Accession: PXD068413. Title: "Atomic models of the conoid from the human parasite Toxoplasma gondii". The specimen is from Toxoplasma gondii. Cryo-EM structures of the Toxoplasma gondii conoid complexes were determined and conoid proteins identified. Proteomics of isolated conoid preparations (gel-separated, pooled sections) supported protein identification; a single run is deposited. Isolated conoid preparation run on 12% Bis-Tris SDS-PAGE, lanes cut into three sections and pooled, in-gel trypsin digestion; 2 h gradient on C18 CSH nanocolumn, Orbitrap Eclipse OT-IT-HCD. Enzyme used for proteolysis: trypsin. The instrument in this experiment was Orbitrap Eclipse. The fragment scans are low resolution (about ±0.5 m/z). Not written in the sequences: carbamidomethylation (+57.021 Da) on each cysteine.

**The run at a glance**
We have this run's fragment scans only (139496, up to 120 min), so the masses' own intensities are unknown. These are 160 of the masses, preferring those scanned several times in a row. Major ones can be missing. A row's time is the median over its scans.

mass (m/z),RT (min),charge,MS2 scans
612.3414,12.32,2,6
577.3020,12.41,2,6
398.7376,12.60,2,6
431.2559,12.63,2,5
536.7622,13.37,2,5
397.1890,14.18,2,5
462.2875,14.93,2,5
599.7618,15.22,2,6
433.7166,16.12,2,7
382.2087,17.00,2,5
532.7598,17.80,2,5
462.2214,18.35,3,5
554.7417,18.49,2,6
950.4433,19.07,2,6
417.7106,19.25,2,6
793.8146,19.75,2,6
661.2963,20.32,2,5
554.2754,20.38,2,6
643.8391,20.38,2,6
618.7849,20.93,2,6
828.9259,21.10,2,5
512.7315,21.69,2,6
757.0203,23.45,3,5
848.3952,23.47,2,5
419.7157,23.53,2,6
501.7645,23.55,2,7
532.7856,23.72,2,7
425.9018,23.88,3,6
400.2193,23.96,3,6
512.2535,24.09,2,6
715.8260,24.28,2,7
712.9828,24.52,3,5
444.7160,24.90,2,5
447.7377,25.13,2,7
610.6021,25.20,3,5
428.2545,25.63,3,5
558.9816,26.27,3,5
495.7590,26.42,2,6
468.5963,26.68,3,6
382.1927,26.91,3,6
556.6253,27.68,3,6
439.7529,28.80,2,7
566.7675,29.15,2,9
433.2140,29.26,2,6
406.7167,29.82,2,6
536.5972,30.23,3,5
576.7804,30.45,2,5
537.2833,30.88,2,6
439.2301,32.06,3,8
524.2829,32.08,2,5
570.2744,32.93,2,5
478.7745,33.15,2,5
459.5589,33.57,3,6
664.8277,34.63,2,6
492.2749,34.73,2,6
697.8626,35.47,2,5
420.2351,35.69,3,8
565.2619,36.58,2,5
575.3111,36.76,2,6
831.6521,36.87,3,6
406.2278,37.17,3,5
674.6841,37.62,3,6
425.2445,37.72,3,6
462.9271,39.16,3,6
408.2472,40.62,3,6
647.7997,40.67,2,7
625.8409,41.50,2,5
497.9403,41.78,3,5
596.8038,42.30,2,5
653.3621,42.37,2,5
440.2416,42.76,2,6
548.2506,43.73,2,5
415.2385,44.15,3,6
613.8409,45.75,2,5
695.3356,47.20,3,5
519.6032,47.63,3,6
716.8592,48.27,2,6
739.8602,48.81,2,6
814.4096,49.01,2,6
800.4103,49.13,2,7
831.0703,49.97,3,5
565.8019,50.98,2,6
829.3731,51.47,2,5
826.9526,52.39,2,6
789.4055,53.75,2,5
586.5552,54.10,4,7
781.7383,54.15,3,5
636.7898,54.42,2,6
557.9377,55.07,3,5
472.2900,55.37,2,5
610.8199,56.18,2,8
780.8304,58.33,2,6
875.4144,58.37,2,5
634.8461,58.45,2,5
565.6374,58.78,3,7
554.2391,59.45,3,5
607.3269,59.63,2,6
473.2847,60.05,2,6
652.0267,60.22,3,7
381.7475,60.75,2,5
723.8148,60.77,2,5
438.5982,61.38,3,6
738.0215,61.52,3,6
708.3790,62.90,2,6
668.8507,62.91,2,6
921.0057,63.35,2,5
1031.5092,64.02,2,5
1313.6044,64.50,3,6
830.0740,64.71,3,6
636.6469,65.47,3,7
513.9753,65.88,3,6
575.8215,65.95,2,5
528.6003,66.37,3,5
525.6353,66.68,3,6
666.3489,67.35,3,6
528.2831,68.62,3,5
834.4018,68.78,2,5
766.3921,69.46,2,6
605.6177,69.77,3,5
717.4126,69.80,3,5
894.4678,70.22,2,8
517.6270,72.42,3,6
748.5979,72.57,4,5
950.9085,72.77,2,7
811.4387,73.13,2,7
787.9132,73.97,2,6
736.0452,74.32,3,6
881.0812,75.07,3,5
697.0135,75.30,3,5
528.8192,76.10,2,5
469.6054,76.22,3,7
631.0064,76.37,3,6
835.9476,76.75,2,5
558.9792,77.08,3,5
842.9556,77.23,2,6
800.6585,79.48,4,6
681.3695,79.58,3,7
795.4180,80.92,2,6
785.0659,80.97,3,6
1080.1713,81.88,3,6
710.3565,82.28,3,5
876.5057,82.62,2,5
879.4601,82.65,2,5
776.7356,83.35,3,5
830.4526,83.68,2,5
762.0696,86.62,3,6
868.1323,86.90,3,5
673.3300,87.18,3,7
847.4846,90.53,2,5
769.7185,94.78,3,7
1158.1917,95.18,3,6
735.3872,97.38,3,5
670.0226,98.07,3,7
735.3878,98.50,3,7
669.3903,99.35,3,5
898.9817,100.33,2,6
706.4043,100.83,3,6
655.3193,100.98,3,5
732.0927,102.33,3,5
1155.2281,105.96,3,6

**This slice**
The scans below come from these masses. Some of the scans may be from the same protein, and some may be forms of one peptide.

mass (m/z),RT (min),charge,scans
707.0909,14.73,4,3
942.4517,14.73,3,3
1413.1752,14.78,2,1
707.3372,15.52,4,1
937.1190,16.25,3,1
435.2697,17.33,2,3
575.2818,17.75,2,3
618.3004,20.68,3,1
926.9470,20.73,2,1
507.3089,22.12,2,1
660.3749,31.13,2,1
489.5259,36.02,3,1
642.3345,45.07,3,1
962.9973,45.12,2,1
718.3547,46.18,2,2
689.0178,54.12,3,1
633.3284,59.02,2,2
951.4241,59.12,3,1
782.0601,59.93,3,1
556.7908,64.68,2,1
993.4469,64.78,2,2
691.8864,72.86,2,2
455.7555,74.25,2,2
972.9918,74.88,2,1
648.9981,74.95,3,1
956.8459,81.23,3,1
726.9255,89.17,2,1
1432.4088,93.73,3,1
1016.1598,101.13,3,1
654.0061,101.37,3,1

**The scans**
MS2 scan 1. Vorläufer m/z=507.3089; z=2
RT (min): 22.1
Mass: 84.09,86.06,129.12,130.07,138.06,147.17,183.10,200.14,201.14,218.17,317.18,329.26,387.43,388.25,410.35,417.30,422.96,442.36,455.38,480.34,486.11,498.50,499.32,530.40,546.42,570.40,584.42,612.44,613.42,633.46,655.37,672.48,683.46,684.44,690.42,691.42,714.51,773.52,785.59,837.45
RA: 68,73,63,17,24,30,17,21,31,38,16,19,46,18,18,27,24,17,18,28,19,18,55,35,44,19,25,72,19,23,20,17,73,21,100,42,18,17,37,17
Candidates:
1. EVAALLGGKR - 70%
2. none of these - 30%
From: Protein phosphatase 2C domain-containing protein (TGME49_218590, S8FZM1), if the peptide is right
Fragment ions: L/I immonium = 86.06; a2 = 201.14; y4 = 417.30; p-H2O++ = 498.50; y5 = 530.40; y7 = 714.51; y8 = 785.59

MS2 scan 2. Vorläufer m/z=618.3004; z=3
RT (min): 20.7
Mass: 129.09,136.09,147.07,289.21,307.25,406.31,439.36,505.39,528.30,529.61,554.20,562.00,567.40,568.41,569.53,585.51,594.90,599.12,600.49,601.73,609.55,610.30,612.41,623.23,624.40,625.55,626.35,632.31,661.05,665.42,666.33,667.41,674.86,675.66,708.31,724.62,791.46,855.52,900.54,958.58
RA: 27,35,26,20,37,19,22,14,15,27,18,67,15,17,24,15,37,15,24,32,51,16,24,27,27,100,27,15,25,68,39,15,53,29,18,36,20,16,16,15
Candidates:
1. LREEHPDEENVVVCK - 99%
From: Protein phosphatase 2C domain-containing protein (TGME49_218590, S8FZM1)
Fragment ions: y1-H2O = 129.09; b2++ = 136.09; y1 = 147.07; y2-H2O = 289.21; y2 = 307.25; y3 = 406.31; b7++ = 439.36; y4 = 505.39; b4 = 528.30; b9++ = 568.41; y10++ = 594.90; p-H2O+++ = 612.41; b10++ = 625.55; b5 = 665.42; b5 13C = 666.33; b11++ = 674.86; b12++ = 724.62

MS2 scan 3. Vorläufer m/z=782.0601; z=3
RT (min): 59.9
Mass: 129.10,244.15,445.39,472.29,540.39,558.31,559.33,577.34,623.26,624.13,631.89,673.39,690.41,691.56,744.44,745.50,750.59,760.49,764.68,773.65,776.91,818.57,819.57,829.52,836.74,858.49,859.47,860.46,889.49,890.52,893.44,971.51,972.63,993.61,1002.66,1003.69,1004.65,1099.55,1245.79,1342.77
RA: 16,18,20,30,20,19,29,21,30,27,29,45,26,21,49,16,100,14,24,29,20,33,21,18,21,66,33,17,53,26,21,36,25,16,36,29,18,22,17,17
Candidates:
1. RYGAELQALNEQLNANSPAER - 99%
From: Protein phosphatase 2C domain-containing protein (TGME49_218590, S8FZM1)
Fragment ions: a1 = 129.10; b8++ = 445.39; y4 = 472.29; b5 = 577.34; b11++ = 623.26; y6 = 673.39; b6 = 690.41; y7 = 744.44; y7 13C = 745.50; b7 = 818.57; b7 13C = 819.57; b15++ = 836.74; y8 = 858.49; y8 13C = 859.47; b8 = 889.49; b8 13C = 890.52; b16++ = 893.44; y9 = 971.51; y9 13C = 972.63; b9 = 1002.66; b9 13C = 1003.69; y10 = 1099.55; b11 = 1245.79; y12 = 1342.77

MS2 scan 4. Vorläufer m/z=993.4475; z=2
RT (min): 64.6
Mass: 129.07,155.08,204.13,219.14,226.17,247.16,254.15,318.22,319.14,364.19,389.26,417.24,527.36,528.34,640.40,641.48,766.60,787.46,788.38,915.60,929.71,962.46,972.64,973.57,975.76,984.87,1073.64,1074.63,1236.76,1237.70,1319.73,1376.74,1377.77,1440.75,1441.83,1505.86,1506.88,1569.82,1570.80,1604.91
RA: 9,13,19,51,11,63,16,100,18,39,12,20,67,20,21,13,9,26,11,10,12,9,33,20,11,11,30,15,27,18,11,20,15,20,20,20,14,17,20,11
Candidates:
1. M[Oxidation]VAVEGM[Oxidation]YTGQFIYCGK - 99%
From: Ribosomal protein RPL8 (RPL8, A0A125YV57)
Fragment ions: y1-H2O = 129.07; y2 = 204.13; a2 = 219.14; b2 = 247.16; b3 = 318.22; y3 = 364.19; a4 = 389.26; b4 = 417.24; y4 = 527.36; y5 = 640.40; y6 = 787.46; y6 13C = 788.38; y7 = 915.60; y8 = 972.64; y8 13C = 973.57; p-H2O++ = 984.87; y9 = 1073.64; y9 13C = 1074.63; y10 = 1236.76; y10 13C = 1237.70; y12 = 1440.75; y12 13C = 1441.83; y13 = 1569.82; y13 13C = 1570.80; b14-H2O = 1604.91

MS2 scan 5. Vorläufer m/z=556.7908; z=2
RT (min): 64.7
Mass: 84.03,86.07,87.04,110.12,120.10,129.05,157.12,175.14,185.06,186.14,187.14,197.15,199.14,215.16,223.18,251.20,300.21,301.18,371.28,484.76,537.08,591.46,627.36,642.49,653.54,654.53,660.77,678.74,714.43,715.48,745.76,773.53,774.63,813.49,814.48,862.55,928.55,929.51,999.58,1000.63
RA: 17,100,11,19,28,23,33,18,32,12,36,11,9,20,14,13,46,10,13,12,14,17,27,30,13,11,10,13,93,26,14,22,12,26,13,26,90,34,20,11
Candidates:
1. LADVSASFFR - 99%
From: Protein phosphatase 2C domain-containing protein (TGME49_218590, S8FZM1)
Fragment ions: F immonium = 120.10; a2 or y1-H2O = 157.12; y1 = 175.14; b2 = 185.06; b3 = 300.21; a4 = 371.28; y5 = 627.36; y6 = 714.43; y6 13C = 715.48; b8-H2O = 773.53; b8-H2O 13C = 774.63; y7 = 813.49; y7 13C = 814.48; y8 = 928.55; y8 13C = 929.51; y9 = 999.58; y9 13C = 1000.63

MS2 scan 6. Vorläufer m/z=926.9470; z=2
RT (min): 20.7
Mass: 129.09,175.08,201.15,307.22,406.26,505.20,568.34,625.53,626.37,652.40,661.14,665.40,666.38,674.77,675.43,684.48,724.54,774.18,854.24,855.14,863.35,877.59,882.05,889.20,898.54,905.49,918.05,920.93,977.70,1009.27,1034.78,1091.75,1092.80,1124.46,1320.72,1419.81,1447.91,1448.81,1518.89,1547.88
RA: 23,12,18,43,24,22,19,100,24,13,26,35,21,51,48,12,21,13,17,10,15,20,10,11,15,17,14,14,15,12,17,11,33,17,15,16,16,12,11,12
Same neutral mass as scan 2, at another charge and at about the same time. Recurring here: that scan's b5, b9++, b10++, b11++, b12++, y2, y3 and y4.
Candidates:
1. LREEHPDEENVVVCK - 99%
From: Protein phosphatase 2C domain-containing protein (TGME49_218590, S8FZM1)
Fragment ions: y1-H2O = 129.09; y2 = 307.22; y3 = 406.26; y4 = 505.20; b9++ = 568.34; b10++ = 625.53; b5 = 665.40; b11++ = 674.77; b12++ = 724.54; b13++ = 774.18; b14++ = 854.24; b7 = 877.59; p-H2O++ = 918.05; y9 = 1091.75; a11 = 1320.72; a12 = 1419.81; b12 = 1447.91; b12 13C = 1448.81; a13 = 1518.89

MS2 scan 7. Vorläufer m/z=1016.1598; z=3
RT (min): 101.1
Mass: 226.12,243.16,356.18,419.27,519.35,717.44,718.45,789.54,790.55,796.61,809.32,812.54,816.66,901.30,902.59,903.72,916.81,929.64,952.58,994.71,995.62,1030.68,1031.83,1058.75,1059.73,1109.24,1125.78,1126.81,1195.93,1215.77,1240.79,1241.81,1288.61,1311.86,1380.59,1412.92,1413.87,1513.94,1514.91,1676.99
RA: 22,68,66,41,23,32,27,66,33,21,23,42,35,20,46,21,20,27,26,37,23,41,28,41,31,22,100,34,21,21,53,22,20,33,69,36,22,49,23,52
Candidates:
1. SAEPSADGDTRQETEEEAIQLASLVFPR - 90%
From: Protein phosphatase 2C domain-containing protein (TGME49_218590, S8FZM1)
Fragment ions: y3 = 419.27; y6 = 718.45; y7 = 789.54; y7 13C = 790.55; y8 = 902.59; y8 13C = 903.72; b17++ or y16++ = 916.81; b18++ = 952.58; y9 = 1030.68; y9 13C = 1031.83; y18++ = 1058.75; y19++ = 1109.24; y23++ = 1288.61; y25++ = 1380.59

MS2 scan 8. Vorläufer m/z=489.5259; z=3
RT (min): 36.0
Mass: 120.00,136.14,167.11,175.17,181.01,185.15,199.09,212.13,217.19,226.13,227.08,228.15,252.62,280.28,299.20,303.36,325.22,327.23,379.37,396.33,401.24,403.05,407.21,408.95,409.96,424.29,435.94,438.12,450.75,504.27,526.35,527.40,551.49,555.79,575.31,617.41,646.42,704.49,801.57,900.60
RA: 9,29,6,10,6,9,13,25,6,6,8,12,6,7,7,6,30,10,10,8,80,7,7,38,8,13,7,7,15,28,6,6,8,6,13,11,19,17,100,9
Candidates: unassigned

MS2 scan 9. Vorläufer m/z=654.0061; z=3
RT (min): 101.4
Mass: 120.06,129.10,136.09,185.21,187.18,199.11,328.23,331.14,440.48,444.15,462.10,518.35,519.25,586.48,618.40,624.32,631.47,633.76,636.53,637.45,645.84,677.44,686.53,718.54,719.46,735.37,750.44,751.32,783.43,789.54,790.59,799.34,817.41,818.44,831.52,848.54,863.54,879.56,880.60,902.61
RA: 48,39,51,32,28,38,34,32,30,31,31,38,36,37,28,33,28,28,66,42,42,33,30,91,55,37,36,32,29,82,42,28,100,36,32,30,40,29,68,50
Relative to scan 7, the neutral mass is about 1086.46 Da lighter. Recurring here: scan 7's y6, y7 and y8.
Candidates:
1. QETEEEAIQLASLVFPR - 90%
From: Protein phosphatase 2C domain-containing protein (TGME49_218590, S8FZM1)
Fragment ions: F immonium = 120.06; a3 = 331.14; y4 = 518.35; b10++ = 586.48; y5 = 631.47; y6 = 718.54; y6 13C = 719.46; y7 = 789.54; y7 13C = 790.59; b7-H2O = 799.34; b7 = 817.41; b7 13C = 818.44; y8 = 902.61

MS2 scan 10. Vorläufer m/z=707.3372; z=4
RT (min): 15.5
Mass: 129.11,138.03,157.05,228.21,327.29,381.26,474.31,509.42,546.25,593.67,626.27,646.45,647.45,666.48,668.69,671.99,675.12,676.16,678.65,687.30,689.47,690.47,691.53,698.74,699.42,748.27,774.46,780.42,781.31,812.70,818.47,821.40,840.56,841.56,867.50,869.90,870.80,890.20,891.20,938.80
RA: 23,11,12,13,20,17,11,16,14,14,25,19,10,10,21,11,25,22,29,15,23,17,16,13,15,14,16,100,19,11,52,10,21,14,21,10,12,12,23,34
Candidates:
1. GVAM[Oxidation]NPVEHPHGGGN[Deamidated]HQHIGHPSTVSR - 45%
2. GVAM[Oxidation]NPVEHPHGGGNHQ[Deamidated]HIGHPSTVSR - 15%
3. none of these - 40%
Positional isomers that this scan does not fully resolve.
From: Ribosomal protein RPL8 (RPL8, A0A125YV57), if the peptide is right
Fragment ions for the first candidate: a2 = 129.11; b2 = 157.05; b3 = 228.21; b11++ or y17+++ = 593.67; y18+++ = 626.27; y6 = 646.45; y6 13C = 647.45; y19+++ = 671.99; b14++ or y12++ = 678.65; y22+++ = 780.42; y23+++ = 818.47; y16++ = 821.40; y8 = 840.56; y8 13C = 841.56; y17++ = 890.20; y18++ = 938.80

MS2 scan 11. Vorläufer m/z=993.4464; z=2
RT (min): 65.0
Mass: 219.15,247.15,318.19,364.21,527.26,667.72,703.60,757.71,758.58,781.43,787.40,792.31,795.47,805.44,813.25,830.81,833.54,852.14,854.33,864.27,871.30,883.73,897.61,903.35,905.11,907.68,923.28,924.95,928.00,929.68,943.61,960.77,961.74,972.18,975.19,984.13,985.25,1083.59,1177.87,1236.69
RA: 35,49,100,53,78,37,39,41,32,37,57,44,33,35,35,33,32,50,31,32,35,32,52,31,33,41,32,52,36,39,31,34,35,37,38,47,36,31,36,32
The same precursor as scan 4 and at about the same time. Recurring here: that scan's b2, b3, y3, y4, y6 and y10.
Candidates:
1. M[Oxidation]VAVEGM[Oxidation]YTGQFIYCGK - 90%
From: Ribosomal protein RPL8 (RPL8, A0A125YV57)
Fragment ions: a2 = 219.15; b2 = 247.15; b3 = 318.19; y3 = 364.21; y4 = 527.26; y6 = 787.40; y10 = 1236.69

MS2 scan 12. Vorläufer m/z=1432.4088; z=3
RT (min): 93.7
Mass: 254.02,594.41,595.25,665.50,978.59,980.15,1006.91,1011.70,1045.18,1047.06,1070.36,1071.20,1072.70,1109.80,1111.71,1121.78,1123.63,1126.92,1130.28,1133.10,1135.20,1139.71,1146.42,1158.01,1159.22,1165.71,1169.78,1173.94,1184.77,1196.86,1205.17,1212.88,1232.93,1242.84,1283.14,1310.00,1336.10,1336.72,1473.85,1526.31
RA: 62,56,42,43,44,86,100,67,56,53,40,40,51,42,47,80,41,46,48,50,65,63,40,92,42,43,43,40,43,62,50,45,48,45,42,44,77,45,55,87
Candidates: unassigned

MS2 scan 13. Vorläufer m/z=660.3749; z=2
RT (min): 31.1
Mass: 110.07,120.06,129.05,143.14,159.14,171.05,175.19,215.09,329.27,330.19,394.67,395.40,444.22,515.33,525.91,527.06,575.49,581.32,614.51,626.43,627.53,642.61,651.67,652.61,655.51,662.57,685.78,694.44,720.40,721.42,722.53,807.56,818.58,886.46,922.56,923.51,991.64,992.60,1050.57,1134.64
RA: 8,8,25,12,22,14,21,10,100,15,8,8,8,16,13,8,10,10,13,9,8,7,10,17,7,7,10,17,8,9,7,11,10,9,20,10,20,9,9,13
Candidates:
1. GLVKDILHDPGR - 65%
2. GIVKDIIHDPGR - 35%
These differ only by I and L, which have the same mass.
From: Ribosomal protein RPL8 (RPL8, A0A125YV57)
Fragment ions for the first candidate: H immonium = 110.07; a2 = 143.14; b2 = 171.05; y1 = 175.19; y2-NH3 = 215.09; y3 = 329.27; y7-H2O++ = 395.40; y4 = 444.22; y9++ = 525.91; y10++ = 575.49; y5 = 581.32; b6 = 626.43; p-H2O++ = 651.67; y6 = 694.44; y7 = 807.56; y8 = 922.56; y8 13C = 923.51; b9 = 991.64; b9 13C = 992.60; y9 = 1050.57

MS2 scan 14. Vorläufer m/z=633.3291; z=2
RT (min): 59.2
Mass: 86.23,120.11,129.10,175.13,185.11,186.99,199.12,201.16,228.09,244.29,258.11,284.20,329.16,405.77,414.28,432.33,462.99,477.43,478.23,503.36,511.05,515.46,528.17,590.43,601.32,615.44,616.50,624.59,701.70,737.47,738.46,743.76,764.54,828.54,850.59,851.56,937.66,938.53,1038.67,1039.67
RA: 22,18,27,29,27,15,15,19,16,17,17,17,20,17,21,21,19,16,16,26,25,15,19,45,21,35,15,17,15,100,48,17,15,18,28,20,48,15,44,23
Candidates:
1. AGVTSLFSADAAR - 99%
From: Protein phosphatase 2C domain-containing protein (TGME49_218590, S8FZM1)
Fragment ions: L/I immonium = 86.23; F immonium = 120.11; b2 = 129.10; y1 = 175.13; b3 = 228.09; b4 = 329.16; y4-H2O = 414.28; y4 = 432.33; y5 = 503.36; y6 = 590.43; p-H2O++ = 624.59; y7 = 737.47; y7 13C = 738.46; y8 = 850.59; y9 = 937.66; y9 13C = 938.53; y10 = 1038.67; y10 13C = 1039.67

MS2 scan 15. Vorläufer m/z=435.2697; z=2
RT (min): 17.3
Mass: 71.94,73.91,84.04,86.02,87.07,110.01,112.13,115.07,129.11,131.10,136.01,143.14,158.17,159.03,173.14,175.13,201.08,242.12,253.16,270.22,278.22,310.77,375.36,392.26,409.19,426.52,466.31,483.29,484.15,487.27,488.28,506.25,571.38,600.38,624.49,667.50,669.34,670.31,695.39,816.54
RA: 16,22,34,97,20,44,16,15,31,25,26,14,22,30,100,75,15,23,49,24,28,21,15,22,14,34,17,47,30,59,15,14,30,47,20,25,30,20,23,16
Candidates:
1. IRLPSGAR - 95%
From: Ribosomal protein RPL8 (RPL8, A0A125YV57)
Fragment ions: y1-NH3 = 158.17; y1 = 175.13; a2 = 242.12; b2-NH3 = 253.16; b2 = 270.22; p-H2O++ = 426.52; y5 = 487.27; y5 13C = 488.28; y6 = 600.38; b6 = 624.49; b7 = 695.39

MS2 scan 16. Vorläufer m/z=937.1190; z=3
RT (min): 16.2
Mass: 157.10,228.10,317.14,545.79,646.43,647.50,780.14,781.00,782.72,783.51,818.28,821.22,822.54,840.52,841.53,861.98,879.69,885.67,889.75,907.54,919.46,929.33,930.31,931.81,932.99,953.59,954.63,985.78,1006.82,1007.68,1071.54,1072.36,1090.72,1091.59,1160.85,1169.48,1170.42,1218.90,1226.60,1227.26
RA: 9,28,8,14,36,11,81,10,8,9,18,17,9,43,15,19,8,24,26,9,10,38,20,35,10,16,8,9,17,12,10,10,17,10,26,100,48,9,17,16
Candidates:
1. GVAMNPVEHPHGGGNHQHIGHPSTVSR - 90%
From: Ribosomal protein RPL8 (RPL8, A0A125YV57)
Fragment ions: b2 = 157.10; b3 = 228.10; y10++ = 545.79; y6 = 646.43; y6 13C = 647.50; y22+++ = 780.14; y7 = 783.51; y16++ = 821.22; y8-H2O = 822.54; y8 = 840.52; y8 13C = 841.53; y17++ = 889.75; a9 = 907.54; b18++ = 929.33; y9 = 953.59; y9 13C = 954.63; b19++ = 985.78; y19++ = 1006.82; y10 = 1090.72; y10 13C = 1091.59; y22++ or b11 = 1169.48; b12 = 1226.60

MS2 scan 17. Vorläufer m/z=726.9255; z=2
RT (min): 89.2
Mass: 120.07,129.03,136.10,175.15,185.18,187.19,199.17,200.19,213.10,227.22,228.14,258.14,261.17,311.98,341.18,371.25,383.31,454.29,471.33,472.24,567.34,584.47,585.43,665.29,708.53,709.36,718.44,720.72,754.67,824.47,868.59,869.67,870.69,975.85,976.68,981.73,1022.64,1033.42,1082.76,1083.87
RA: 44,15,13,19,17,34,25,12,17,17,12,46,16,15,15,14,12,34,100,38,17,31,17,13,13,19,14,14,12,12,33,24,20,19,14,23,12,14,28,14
Candidates:
1. N[Deamidated]AALTIGNILPLNK - 99%
From: Ribosomal protein RPL8 (RPL8, A0A125YV57)
Fragment ions: b2 = 187.19; b3 = 258.14; y2 = 261.17; b4 = 371.25; b5-H2O = 454.29; y4 = 471.33; b6-H2O or y5-NH3 = 567.34; y5 = 584.47; b6 = 585.43; y8 = 868.59; y9 = 981.73; y10 = 1082.76; y10 13C = 1083.87

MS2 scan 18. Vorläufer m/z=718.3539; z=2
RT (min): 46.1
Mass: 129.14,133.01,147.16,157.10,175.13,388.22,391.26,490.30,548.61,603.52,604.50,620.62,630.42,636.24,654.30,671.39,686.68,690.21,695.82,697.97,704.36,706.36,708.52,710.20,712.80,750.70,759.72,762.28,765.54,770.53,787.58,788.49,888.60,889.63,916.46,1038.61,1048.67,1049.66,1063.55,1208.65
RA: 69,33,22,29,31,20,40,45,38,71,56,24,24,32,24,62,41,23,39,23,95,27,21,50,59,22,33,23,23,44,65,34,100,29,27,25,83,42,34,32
Candidates:
1. VGACCTAILVTDR - 99%
From: Protein phosphatase 2C domain-containing protein (TGME49_218590, S8FZM1)
Fragment ions: a2 = 129.14; b2 = 157.10; y1 = 175.13; b4 = 388.22; y3 = 391.26; y4 = 490.30; y5 = 603.52; y7 = 787.58; y7 13C = 788.49; y8 = 888.60; y8 13C = 889.63; y9 = 1048.67; y9 13C = 1049.66; y10 = 1208.65

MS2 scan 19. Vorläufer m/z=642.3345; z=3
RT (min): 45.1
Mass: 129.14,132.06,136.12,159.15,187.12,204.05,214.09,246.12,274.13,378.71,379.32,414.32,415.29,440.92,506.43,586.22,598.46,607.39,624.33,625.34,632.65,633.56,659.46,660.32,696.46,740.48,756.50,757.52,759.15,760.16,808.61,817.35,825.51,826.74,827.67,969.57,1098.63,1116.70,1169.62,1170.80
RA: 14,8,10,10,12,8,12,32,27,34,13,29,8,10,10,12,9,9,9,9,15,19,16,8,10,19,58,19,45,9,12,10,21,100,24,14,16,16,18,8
Candidates:
1. SWGVRPQSAEAPSASPLGK - 99%
From: Protein phosphatase 2C domain-containing protein (TGME49_218590, S8FZM1)
Fragment ions: y1-H2O = 129.14; W immonium = 159.15; y2-NH3 = 187.12; a2 = 246.12; b2 = 274.13; y8++ = 378.71; y4 = 414.32; y4 13C = 415.29; y7 = 659.46; y7 13C = 660.32; y8 = 756.50; y8 13C = 757.52; y17++ = 826.74; b9 = 969.57; b10 = 1098.63; b11 = 1169.62; b11 13C = 1170.80

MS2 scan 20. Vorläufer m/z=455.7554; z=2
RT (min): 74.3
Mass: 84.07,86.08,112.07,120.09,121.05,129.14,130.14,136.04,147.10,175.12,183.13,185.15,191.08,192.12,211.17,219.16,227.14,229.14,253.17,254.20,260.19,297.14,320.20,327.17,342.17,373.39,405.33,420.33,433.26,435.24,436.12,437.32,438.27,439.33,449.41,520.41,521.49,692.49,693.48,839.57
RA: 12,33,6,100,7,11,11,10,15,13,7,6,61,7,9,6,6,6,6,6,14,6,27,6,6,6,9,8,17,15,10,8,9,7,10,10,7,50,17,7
Candidates:
1. AFGDFLLK - 99%
From: Protein phosphatase 2C domain-containing protein (TGME49_218590, S8FZM1)
Fragment ions: L/I immonium = 86.08; F immonium = 120.09; y1-H2O = 129.14; y1 = 147.10; a2 = 191.08; b2 = 219.16; y2 = 260.19; y3 = 373.39; y7++ = 420.33; y4 = 520.41; y6 = 692.49; y6 13C = 693.48; y7 = 839.57

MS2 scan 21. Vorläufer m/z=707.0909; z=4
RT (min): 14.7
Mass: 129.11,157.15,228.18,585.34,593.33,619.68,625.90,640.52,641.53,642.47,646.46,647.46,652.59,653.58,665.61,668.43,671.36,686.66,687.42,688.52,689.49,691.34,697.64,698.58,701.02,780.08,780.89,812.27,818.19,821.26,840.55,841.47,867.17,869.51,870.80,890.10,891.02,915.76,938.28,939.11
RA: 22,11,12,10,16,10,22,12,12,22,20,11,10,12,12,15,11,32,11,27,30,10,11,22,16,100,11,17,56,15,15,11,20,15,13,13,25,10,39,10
Against scan 16, this peptide measures about 16.00 Da heavier. Recurring here: scan 16's b2, b3, y6, y8, y16++ and y22+++.
Candidates:
1. GVAM[Oxidation]NPVEHPHGGGNHQHIGHPSTVSR - 90%
From: Ribosomal protein RPL8 (RPL8, A0A125YV57)
Fragment ions: a2 = 129.11; b2 = 157.15; b3 = 228.18; b11++ or y17+++ = 593.33; y18+++ = 625.90; b13-H2O++ = 641.53; y6 = 646.46; y6 13C = 647.46; b7-NH3 = 668.43; y22+++ = 780.08; y23+++ = 818.19; y16++ = 821.26; y8 = 840.55; y18++ = 938.28

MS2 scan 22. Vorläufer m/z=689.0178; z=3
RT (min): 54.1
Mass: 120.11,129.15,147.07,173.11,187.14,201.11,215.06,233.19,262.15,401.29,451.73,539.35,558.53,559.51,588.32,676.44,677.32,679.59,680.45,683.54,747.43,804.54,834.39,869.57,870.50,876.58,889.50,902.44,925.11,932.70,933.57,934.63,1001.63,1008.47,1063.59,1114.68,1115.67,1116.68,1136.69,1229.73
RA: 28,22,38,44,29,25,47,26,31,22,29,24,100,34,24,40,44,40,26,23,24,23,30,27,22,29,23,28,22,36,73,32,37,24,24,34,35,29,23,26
Candidates: unassigned

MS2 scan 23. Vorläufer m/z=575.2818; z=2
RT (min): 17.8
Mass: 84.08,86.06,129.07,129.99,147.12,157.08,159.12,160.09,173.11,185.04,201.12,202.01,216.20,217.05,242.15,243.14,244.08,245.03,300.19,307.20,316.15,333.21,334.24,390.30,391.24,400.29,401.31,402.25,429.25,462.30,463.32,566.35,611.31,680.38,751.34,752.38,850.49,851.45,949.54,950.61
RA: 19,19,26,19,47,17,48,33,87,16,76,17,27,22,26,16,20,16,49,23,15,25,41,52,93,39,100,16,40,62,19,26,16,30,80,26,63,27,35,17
Candidates:
1. SLVVANSGDCK - 99%
From: Protein phosphatase 2C domain-containing protein (TGME49_218590, S8FZM1)
Fragment ions: L/I immonium = 86.06; y1-H2O = 129.07; y1 = 147.12; a2 = 173.11; b2 = 201.12; b3 = 300.19; y2 = 307.20; y6 = 680.38; y7 = 751.34; y7 13C = 752.38; y8 = 850.49; y8 13C = 851.45; y9 = 949.54; y9 13C = 950.61

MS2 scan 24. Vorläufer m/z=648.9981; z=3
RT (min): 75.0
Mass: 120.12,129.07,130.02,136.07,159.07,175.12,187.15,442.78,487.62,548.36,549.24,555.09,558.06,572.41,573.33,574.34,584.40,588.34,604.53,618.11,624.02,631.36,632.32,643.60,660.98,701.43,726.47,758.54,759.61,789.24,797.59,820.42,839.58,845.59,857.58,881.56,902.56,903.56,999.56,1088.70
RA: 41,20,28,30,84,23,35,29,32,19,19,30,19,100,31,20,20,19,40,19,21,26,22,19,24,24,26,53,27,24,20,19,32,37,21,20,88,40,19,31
Candidates:
1. VSSGPSAASLWGSGEGGGILR - 90%
From: Protein phosphatase 2C domain-containing protein (TGME49_218590, S8FZM1)
Fragment ions: W immonium = 159.07; y1 = 175.12; b2 = 187.15; y10-H2O++ = 442.78; y6 = 572.41; y6 13C = 573.33; y7 = 701.43; b9-H2O = 726.47; y8 = 758.54; b19-H2O++ = 820.42; y9 = 845.59; b10 = 857.58; y10 = 902.56; y10 13C = 903.56; y11 = 1088.70

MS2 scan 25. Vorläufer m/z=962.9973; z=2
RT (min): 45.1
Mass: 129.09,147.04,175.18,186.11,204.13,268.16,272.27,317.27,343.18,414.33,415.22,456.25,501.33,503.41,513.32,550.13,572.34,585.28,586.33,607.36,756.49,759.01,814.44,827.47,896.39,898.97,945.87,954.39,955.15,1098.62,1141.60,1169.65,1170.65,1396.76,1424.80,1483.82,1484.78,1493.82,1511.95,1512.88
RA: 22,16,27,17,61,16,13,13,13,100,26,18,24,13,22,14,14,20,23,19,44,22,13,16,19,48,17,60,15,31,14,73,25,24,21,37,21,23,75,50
The same neutral mass as scan 19, in a different charge state and at about the same time. Shared peaks include that scan's b10, b11, y4 and y8.
Candidates:
1. SWGVRPQSAEAPSASPLGK - 99%
From: Protein phosphatase 2C domain-containing protein (TGME49_218590, S8FZM1)
Fragment ions: y1-H2O = 129.09; y1 = 147.04; y2-H2O = 186.11; y2 = 204.13; y3 = 317.27; y4 = 414.33; y4 13C = 415.22; y5 = 501.33; y6 = 572.34; b11++ = 585.28; b5 = 586.33; y8 = 756.49; y9 = 827.47; p-H2O++ = 954.39; b10 = 1098.62; a11 = 1141.60; b11 = 1169.65; b11 13C = 1170.65; a14 = 1396.76; b14 = 1424.80; a15 = 1483.82; b15-H2O = 1493.82; b15 = 1511.95; b15 13C = 1512.88

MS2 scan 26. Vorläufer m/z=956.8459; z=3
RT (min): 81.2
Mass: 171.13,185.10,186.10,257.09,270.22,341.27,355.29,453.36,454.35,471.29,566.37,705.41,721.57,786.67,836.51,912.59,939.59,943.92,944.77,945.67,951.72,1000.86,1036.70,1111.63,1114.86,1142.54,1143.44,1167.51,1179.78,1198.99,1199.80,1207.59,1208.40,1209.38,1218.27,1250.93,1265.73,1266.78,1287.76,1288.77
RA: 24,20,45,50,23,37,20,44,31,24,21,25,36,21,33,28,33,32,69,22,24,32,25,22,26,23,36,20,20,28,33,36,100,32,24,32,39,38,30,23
Candidates:
1. NAALTIGNILPLNKM[Oxidation]PEGTVVSNVEEK isolated at M+1 - 90%
From: Ribosomal protein RPL8 (RPL8, A0A125YV57)
Fragment ions: b2 = 186.10; b3 = 257.09; b5-H2O = 453.36; b5 = 471.29; b6-H2O = 566.37; y6 = 705.41; y17++ = 943.92; y18++ = 1000.86; y21++ = 1142.54; y22++ = 1198.99; y12 = 1287.76; y12 13C = 1288.77

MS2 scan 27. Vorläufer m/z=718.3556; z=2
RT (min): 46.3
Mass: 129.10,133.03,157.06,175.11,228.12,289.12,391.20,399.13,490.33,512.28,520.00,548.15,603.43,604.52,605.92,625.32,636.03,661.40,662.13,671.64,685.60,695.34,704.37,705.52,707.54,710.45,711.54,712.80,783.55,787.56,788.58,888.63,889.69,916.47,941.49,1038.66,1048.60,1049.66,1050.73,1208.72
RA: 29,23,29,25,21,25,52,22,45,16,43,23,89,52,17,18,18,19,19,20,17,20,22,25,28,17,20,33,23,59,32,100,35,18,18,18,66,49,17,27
Same precursor as scan 18 and at about the same time. The peaks in common include scan 18's y1, y3, y4, y5, y7, y8, y9 and y10.
Candidates:
1. VGACCTAILVTDR - 99%
From: Protein phosphatase 2C domain-containing protein (TGME49_218590, S8FZM1)
Fragment ions: a2 = 129.10; b2 = 157.06; y1 = 175.11; b3 = 228.12; y3 = 391.20; y4 = 490.33; b5 = 548.15; y5 = 603.43; y7 = 787.56; y7 13C = 788.58; y8 = 888.63; y8 13C = 889.69; y9 = 1048.60; y9 13C = 1049.66; y10 = 1208.72

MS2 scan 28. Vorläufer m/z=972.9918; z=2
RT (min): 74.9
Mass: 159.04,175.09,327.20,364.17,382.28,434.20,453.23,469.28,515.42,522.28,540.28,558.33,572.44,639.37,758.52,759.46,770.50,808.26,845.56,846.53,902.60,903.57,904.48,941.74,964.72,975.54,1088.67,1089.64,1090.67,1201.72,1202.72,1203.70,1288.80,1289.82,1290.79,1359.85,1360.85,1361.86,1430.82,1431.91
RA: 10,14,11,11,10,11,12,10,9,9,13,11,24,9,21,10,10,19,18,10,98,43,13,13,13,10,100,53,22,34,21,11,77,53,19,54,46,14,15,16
Same neutral mass as scan 24, at another charge and at about the same time. Recurring here: scan 24's y1, y6, y8, y9, y10 and y11.
Candidates:
1. VSSGPSAASLWGSGEGGGILR - 99%
From: Protein phosphatase 2C domain-containing protein (TGME49_218590, S8FZM1)
Fragment ions: W immonium = 159.04; y1 = 175.09; y5 or b6 = 515.42; a7 = 558.33; y6 = 572.44; b8-H2O = 639.37; y8 = 758.52; y8 13C = 759.46; y17++ = 808.26; y9 = 845.56; y9 13C = 846.53; y10 = 902.60; y10 13C = 903.57; y11 = 1088.67; y11 13C = 1089.64; y12 = 1201.72; y12 13C = 1202.72; y13 = 1288.80; y13 13C = 1289.82; y14 = 1359.85; y14 13C = 1360.85; y15 = 1430.82; y15 13C = 1431.91

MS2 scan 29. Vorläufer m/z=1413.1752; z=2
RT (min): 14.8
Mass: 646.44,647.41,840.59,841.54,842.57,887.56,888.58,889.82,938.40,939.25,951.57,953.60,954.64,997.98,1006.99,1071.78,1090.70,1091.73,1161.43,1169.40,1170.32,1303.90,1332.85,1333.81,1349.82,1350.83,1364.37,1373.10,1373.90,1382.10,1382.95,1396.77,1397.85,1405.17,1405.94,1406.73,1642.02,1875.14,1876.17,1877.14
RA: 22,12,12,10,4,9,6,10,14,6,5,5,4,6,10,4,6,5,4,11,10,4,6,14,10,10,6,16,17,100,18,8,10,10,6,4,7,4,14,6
Same neutral mass as scan 21, in a different charge state and at about the same time. The peaks in common include scan 21's y6, y8 and y18++.
Candidates:
1. GVAM[Oxidation]NPVEHPHGGGNHQHIGHPSTVSR - 90%
From: Ribosomal protein RPL8 (RPL8, A0A125YV57)
Fragment ions: y6 = 646.44; y6 13C = 647.41; y8 = 840.59; y17++ = 889.82; y18++ = 938.40; b9 = 951.57; y9 = 953.60; y9 13C = 954.64; y10 = 1090.70; y22++ = 1169.40; y18 = 1875.14

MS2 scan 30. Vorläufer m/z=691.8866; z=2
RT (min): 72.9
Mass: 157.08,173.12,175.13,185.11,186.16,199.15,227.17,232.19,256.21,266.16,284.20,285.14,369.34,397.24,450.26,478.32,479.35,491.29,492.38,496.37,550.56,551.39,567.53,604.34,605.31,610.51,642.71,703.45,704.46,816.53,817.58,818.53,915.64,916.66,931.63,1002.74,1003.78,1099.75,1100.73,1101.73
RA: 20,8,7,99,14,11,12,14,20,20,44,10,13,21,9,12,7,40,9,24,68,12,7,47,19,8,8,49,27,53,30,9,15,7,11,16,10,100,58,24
Candidates: no peptide assigned

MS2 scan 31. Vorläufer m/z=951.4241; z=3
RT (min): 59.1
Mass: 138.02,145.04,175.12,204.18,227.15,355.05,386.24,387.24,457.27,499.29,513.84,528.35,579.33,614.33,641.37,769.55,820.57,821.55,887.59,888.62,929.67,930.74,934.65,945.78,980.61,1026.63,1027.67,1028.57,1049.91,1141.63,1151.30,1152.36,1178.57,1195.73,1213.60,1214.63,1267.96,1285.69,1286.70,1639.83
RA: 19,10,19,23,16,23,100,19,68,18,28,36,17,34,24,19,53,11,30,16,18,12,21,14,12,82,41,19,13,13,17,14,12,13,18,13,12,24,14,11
Candidates:
1. AM[Oxidation]SGQSSSFSGGLPEQGSDPCQLAAPNR - 90%
From: Protein phosphatase 2C domain-containing protein (TGME49_218590, S8FZM1)
Fragment ions: y1 = 175.12; y3 = 386.24; y3 13C = 387.24; y4 = 457.27; y9++ = 513.84; y5 = 528.35; y6 = 641.37; y7 = 769.55; y15++ = 820.57; y8 = 929.67; y8 13C = 930.74; p-H2O+++ = 945.78; y9 = 1026.63; y9 13C = 1027.67; y10 = 1141.63; b13 = 1213.60; b13 13C = 1214.63; y12 = 1285.69; y12 13C = 1286.70; y15 = 1639.83

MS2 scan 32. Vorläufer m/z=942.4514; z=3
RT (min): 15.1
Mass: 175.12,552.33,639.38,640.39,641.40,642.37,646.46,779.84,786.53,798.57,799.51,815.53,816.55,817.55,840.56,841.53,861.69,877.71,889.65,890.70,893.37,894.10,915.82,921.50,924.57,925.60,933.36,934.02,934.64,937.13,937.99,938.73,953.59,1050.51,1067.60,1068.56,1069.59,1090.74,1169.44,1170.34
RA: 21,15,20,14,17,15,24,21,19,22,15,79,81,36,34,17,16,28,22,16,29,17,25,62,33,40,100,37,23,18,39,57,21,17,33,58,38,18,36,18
The same neutral mass as scan 21, in a different charge state and at about the same time. The peaks in common include scan 21's y6, y8, y18++ and y22+++.
Candidates:
1. GVAM[Oxidation]NPVEHPHGGGNHQHIGHPSTVSR - 90%
From: Ribosomal protein RPL8 (RPL8, A0A125YV57)
Fragment ions: y1 = 175.12; b13-H2O++ = 641.40; y6 = 646.46; y22+++ = 779.84; a8 = 786.53; y8 = 840.56; y8 13C = 841.53; y17++ = 889.65; b18++ = 937.13; y18++ = 937.99; y9 = 953.59; y10 or b21++ = 1090.74; y22++ = 1169.44

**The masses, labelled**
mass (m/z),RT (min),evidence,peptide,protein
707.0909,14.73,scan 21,GVAM[Oxidation]NPVEHPHGGGNHQHIGHPSTVSR,RPL8
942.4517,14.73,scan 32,GVAM[Oxidation]NPVEHPHGGGNHQHIGHPSTVSR,RPL8
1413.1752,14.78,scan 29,GVAM[Oxidation]NPVEHPHGGGNHQHIGHPSTVSR,RPL8
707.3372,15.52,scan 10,GVAM[Oxidation]NPVEHPHGGGN[Deamidated]HQHIGHPSTVSR (only a guess),"RPL8, if the peptide is right"
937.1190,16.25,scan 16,GVAMNPVEHPHGGGNHQHIGHPSTVSR,RPL8
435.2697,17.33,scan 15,IRLPSGAR,RPL8
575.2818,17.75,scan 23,SLVVANSGDCK,Protein phosphatase 2C domain-containing protein (S8FZM1)
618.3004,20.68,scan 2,LREEHPDEENVVVCK,Protein phosphatase 2C domain-containing protein (S8FZM1)
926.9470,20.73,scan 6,LREEHPDEENVVVCK,Protein phosphatase 2C domain-containing protein (S8FZM1)
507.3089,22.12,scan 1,EVAALLGGKR (uncertain),"Protein phosphatase 2C domain-containing protein (S8FZM1), if the peptide is right"
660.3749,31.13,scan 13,GLVKDILHDPGR (I or L uncertain),RPL8
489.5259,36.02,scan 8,unassigned,-
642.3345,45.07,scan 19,SWGVRPQSAEAPSASPLGK,Protein phosphatase 2C domain-containing protein (S8FZM1)
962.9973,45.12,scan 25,SWGVRPQSAEAPSASPLGK,Protein phosphatase 2C domain-containing protein (S8FZM1)
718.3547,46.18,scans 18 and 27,VGACCTAILVTDR,Protein phosphatase 2C domain-containing protein (S8FZM1)
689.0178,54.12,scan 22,unassigned,-
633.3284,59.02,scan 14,AGVTSLFSADAAR,Protein phosphatase 2C domain-containing protein (S8FZM1)
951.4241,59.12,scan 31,AM[Oxidation]SGQSSSFSGGLPEQGSDPCQLAAPNR,Protein phosphatase 2C domain-containing protein (S8FZM1)
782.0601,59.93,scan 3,RYGAELQALNEQLNANSPAER,Protein phosphatase 2C domain-containing protein (S8FZM1)
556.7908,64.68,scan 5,LADVSASFFR,Protein phosphatase 2C domain-containing protein (S8FZM1)
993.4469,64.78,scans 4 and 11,M[Oxidation]VAVEGM[Oxidation]YTGQFIYCGK,RPL8
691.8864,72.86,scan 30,unassigned,-
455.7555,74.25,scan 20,AFGDFLLK,Protein phosphatase 2C domain-containing protein (S8FZM1)
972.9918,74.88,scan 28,VSSGPSAASLWGSGEGGGILR,Protein phosphatase 2C domain-containing protein (S8FZM1)
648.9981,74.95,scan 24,VSSGPSAASLWGSGEGGGILR,Protein phosphatase 2C domain-containing protein (S8FZM1)
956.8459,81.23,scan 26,NAALTIGNILPLNKM[Oxidation]PEGTVVSNVEEK isolated at M+1,RPL8
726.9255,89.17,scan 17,N[Deamidated]AALTIGNILPLNK,RPL8
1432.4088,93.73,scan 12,unassigned,-
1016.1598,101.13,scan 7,SAEPSADGDTRQETEEEAIQLASLVFPR,Protein phosphatase 2C domain-containing protein (S8FZM1)
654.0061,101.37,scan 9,QETEEEAIQLASLVFPR,Protein phosphatase 2C domain-containing protein (S8FZM1)

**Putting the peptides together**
- Scans 2, 3, 5, 6, 7, 9, 14, 18, 19, 20, 23, 24, 25, 27, 28 and 31: 12 peptides of Protein phosphatase 2C domain-containing protein (TGME49_218590, S8FZM1). These scans cover residues 337-365, 375-395, 434-461, 602-625, 631-651, 654-668, 711-718 and 798-838 of its 900 residues. Scan 1 may belong here too.
- Scans 4, 11, 13, 15, 16, 17, 21, 26, 29 and 32: 6 peptides of Ribosomal protein RPL8 (RPL8, A0A125YV57). These scans cover residues 43-54, 76-119, 148-155 and 201-227 of its 260 residues. Scan 10 may belong here too.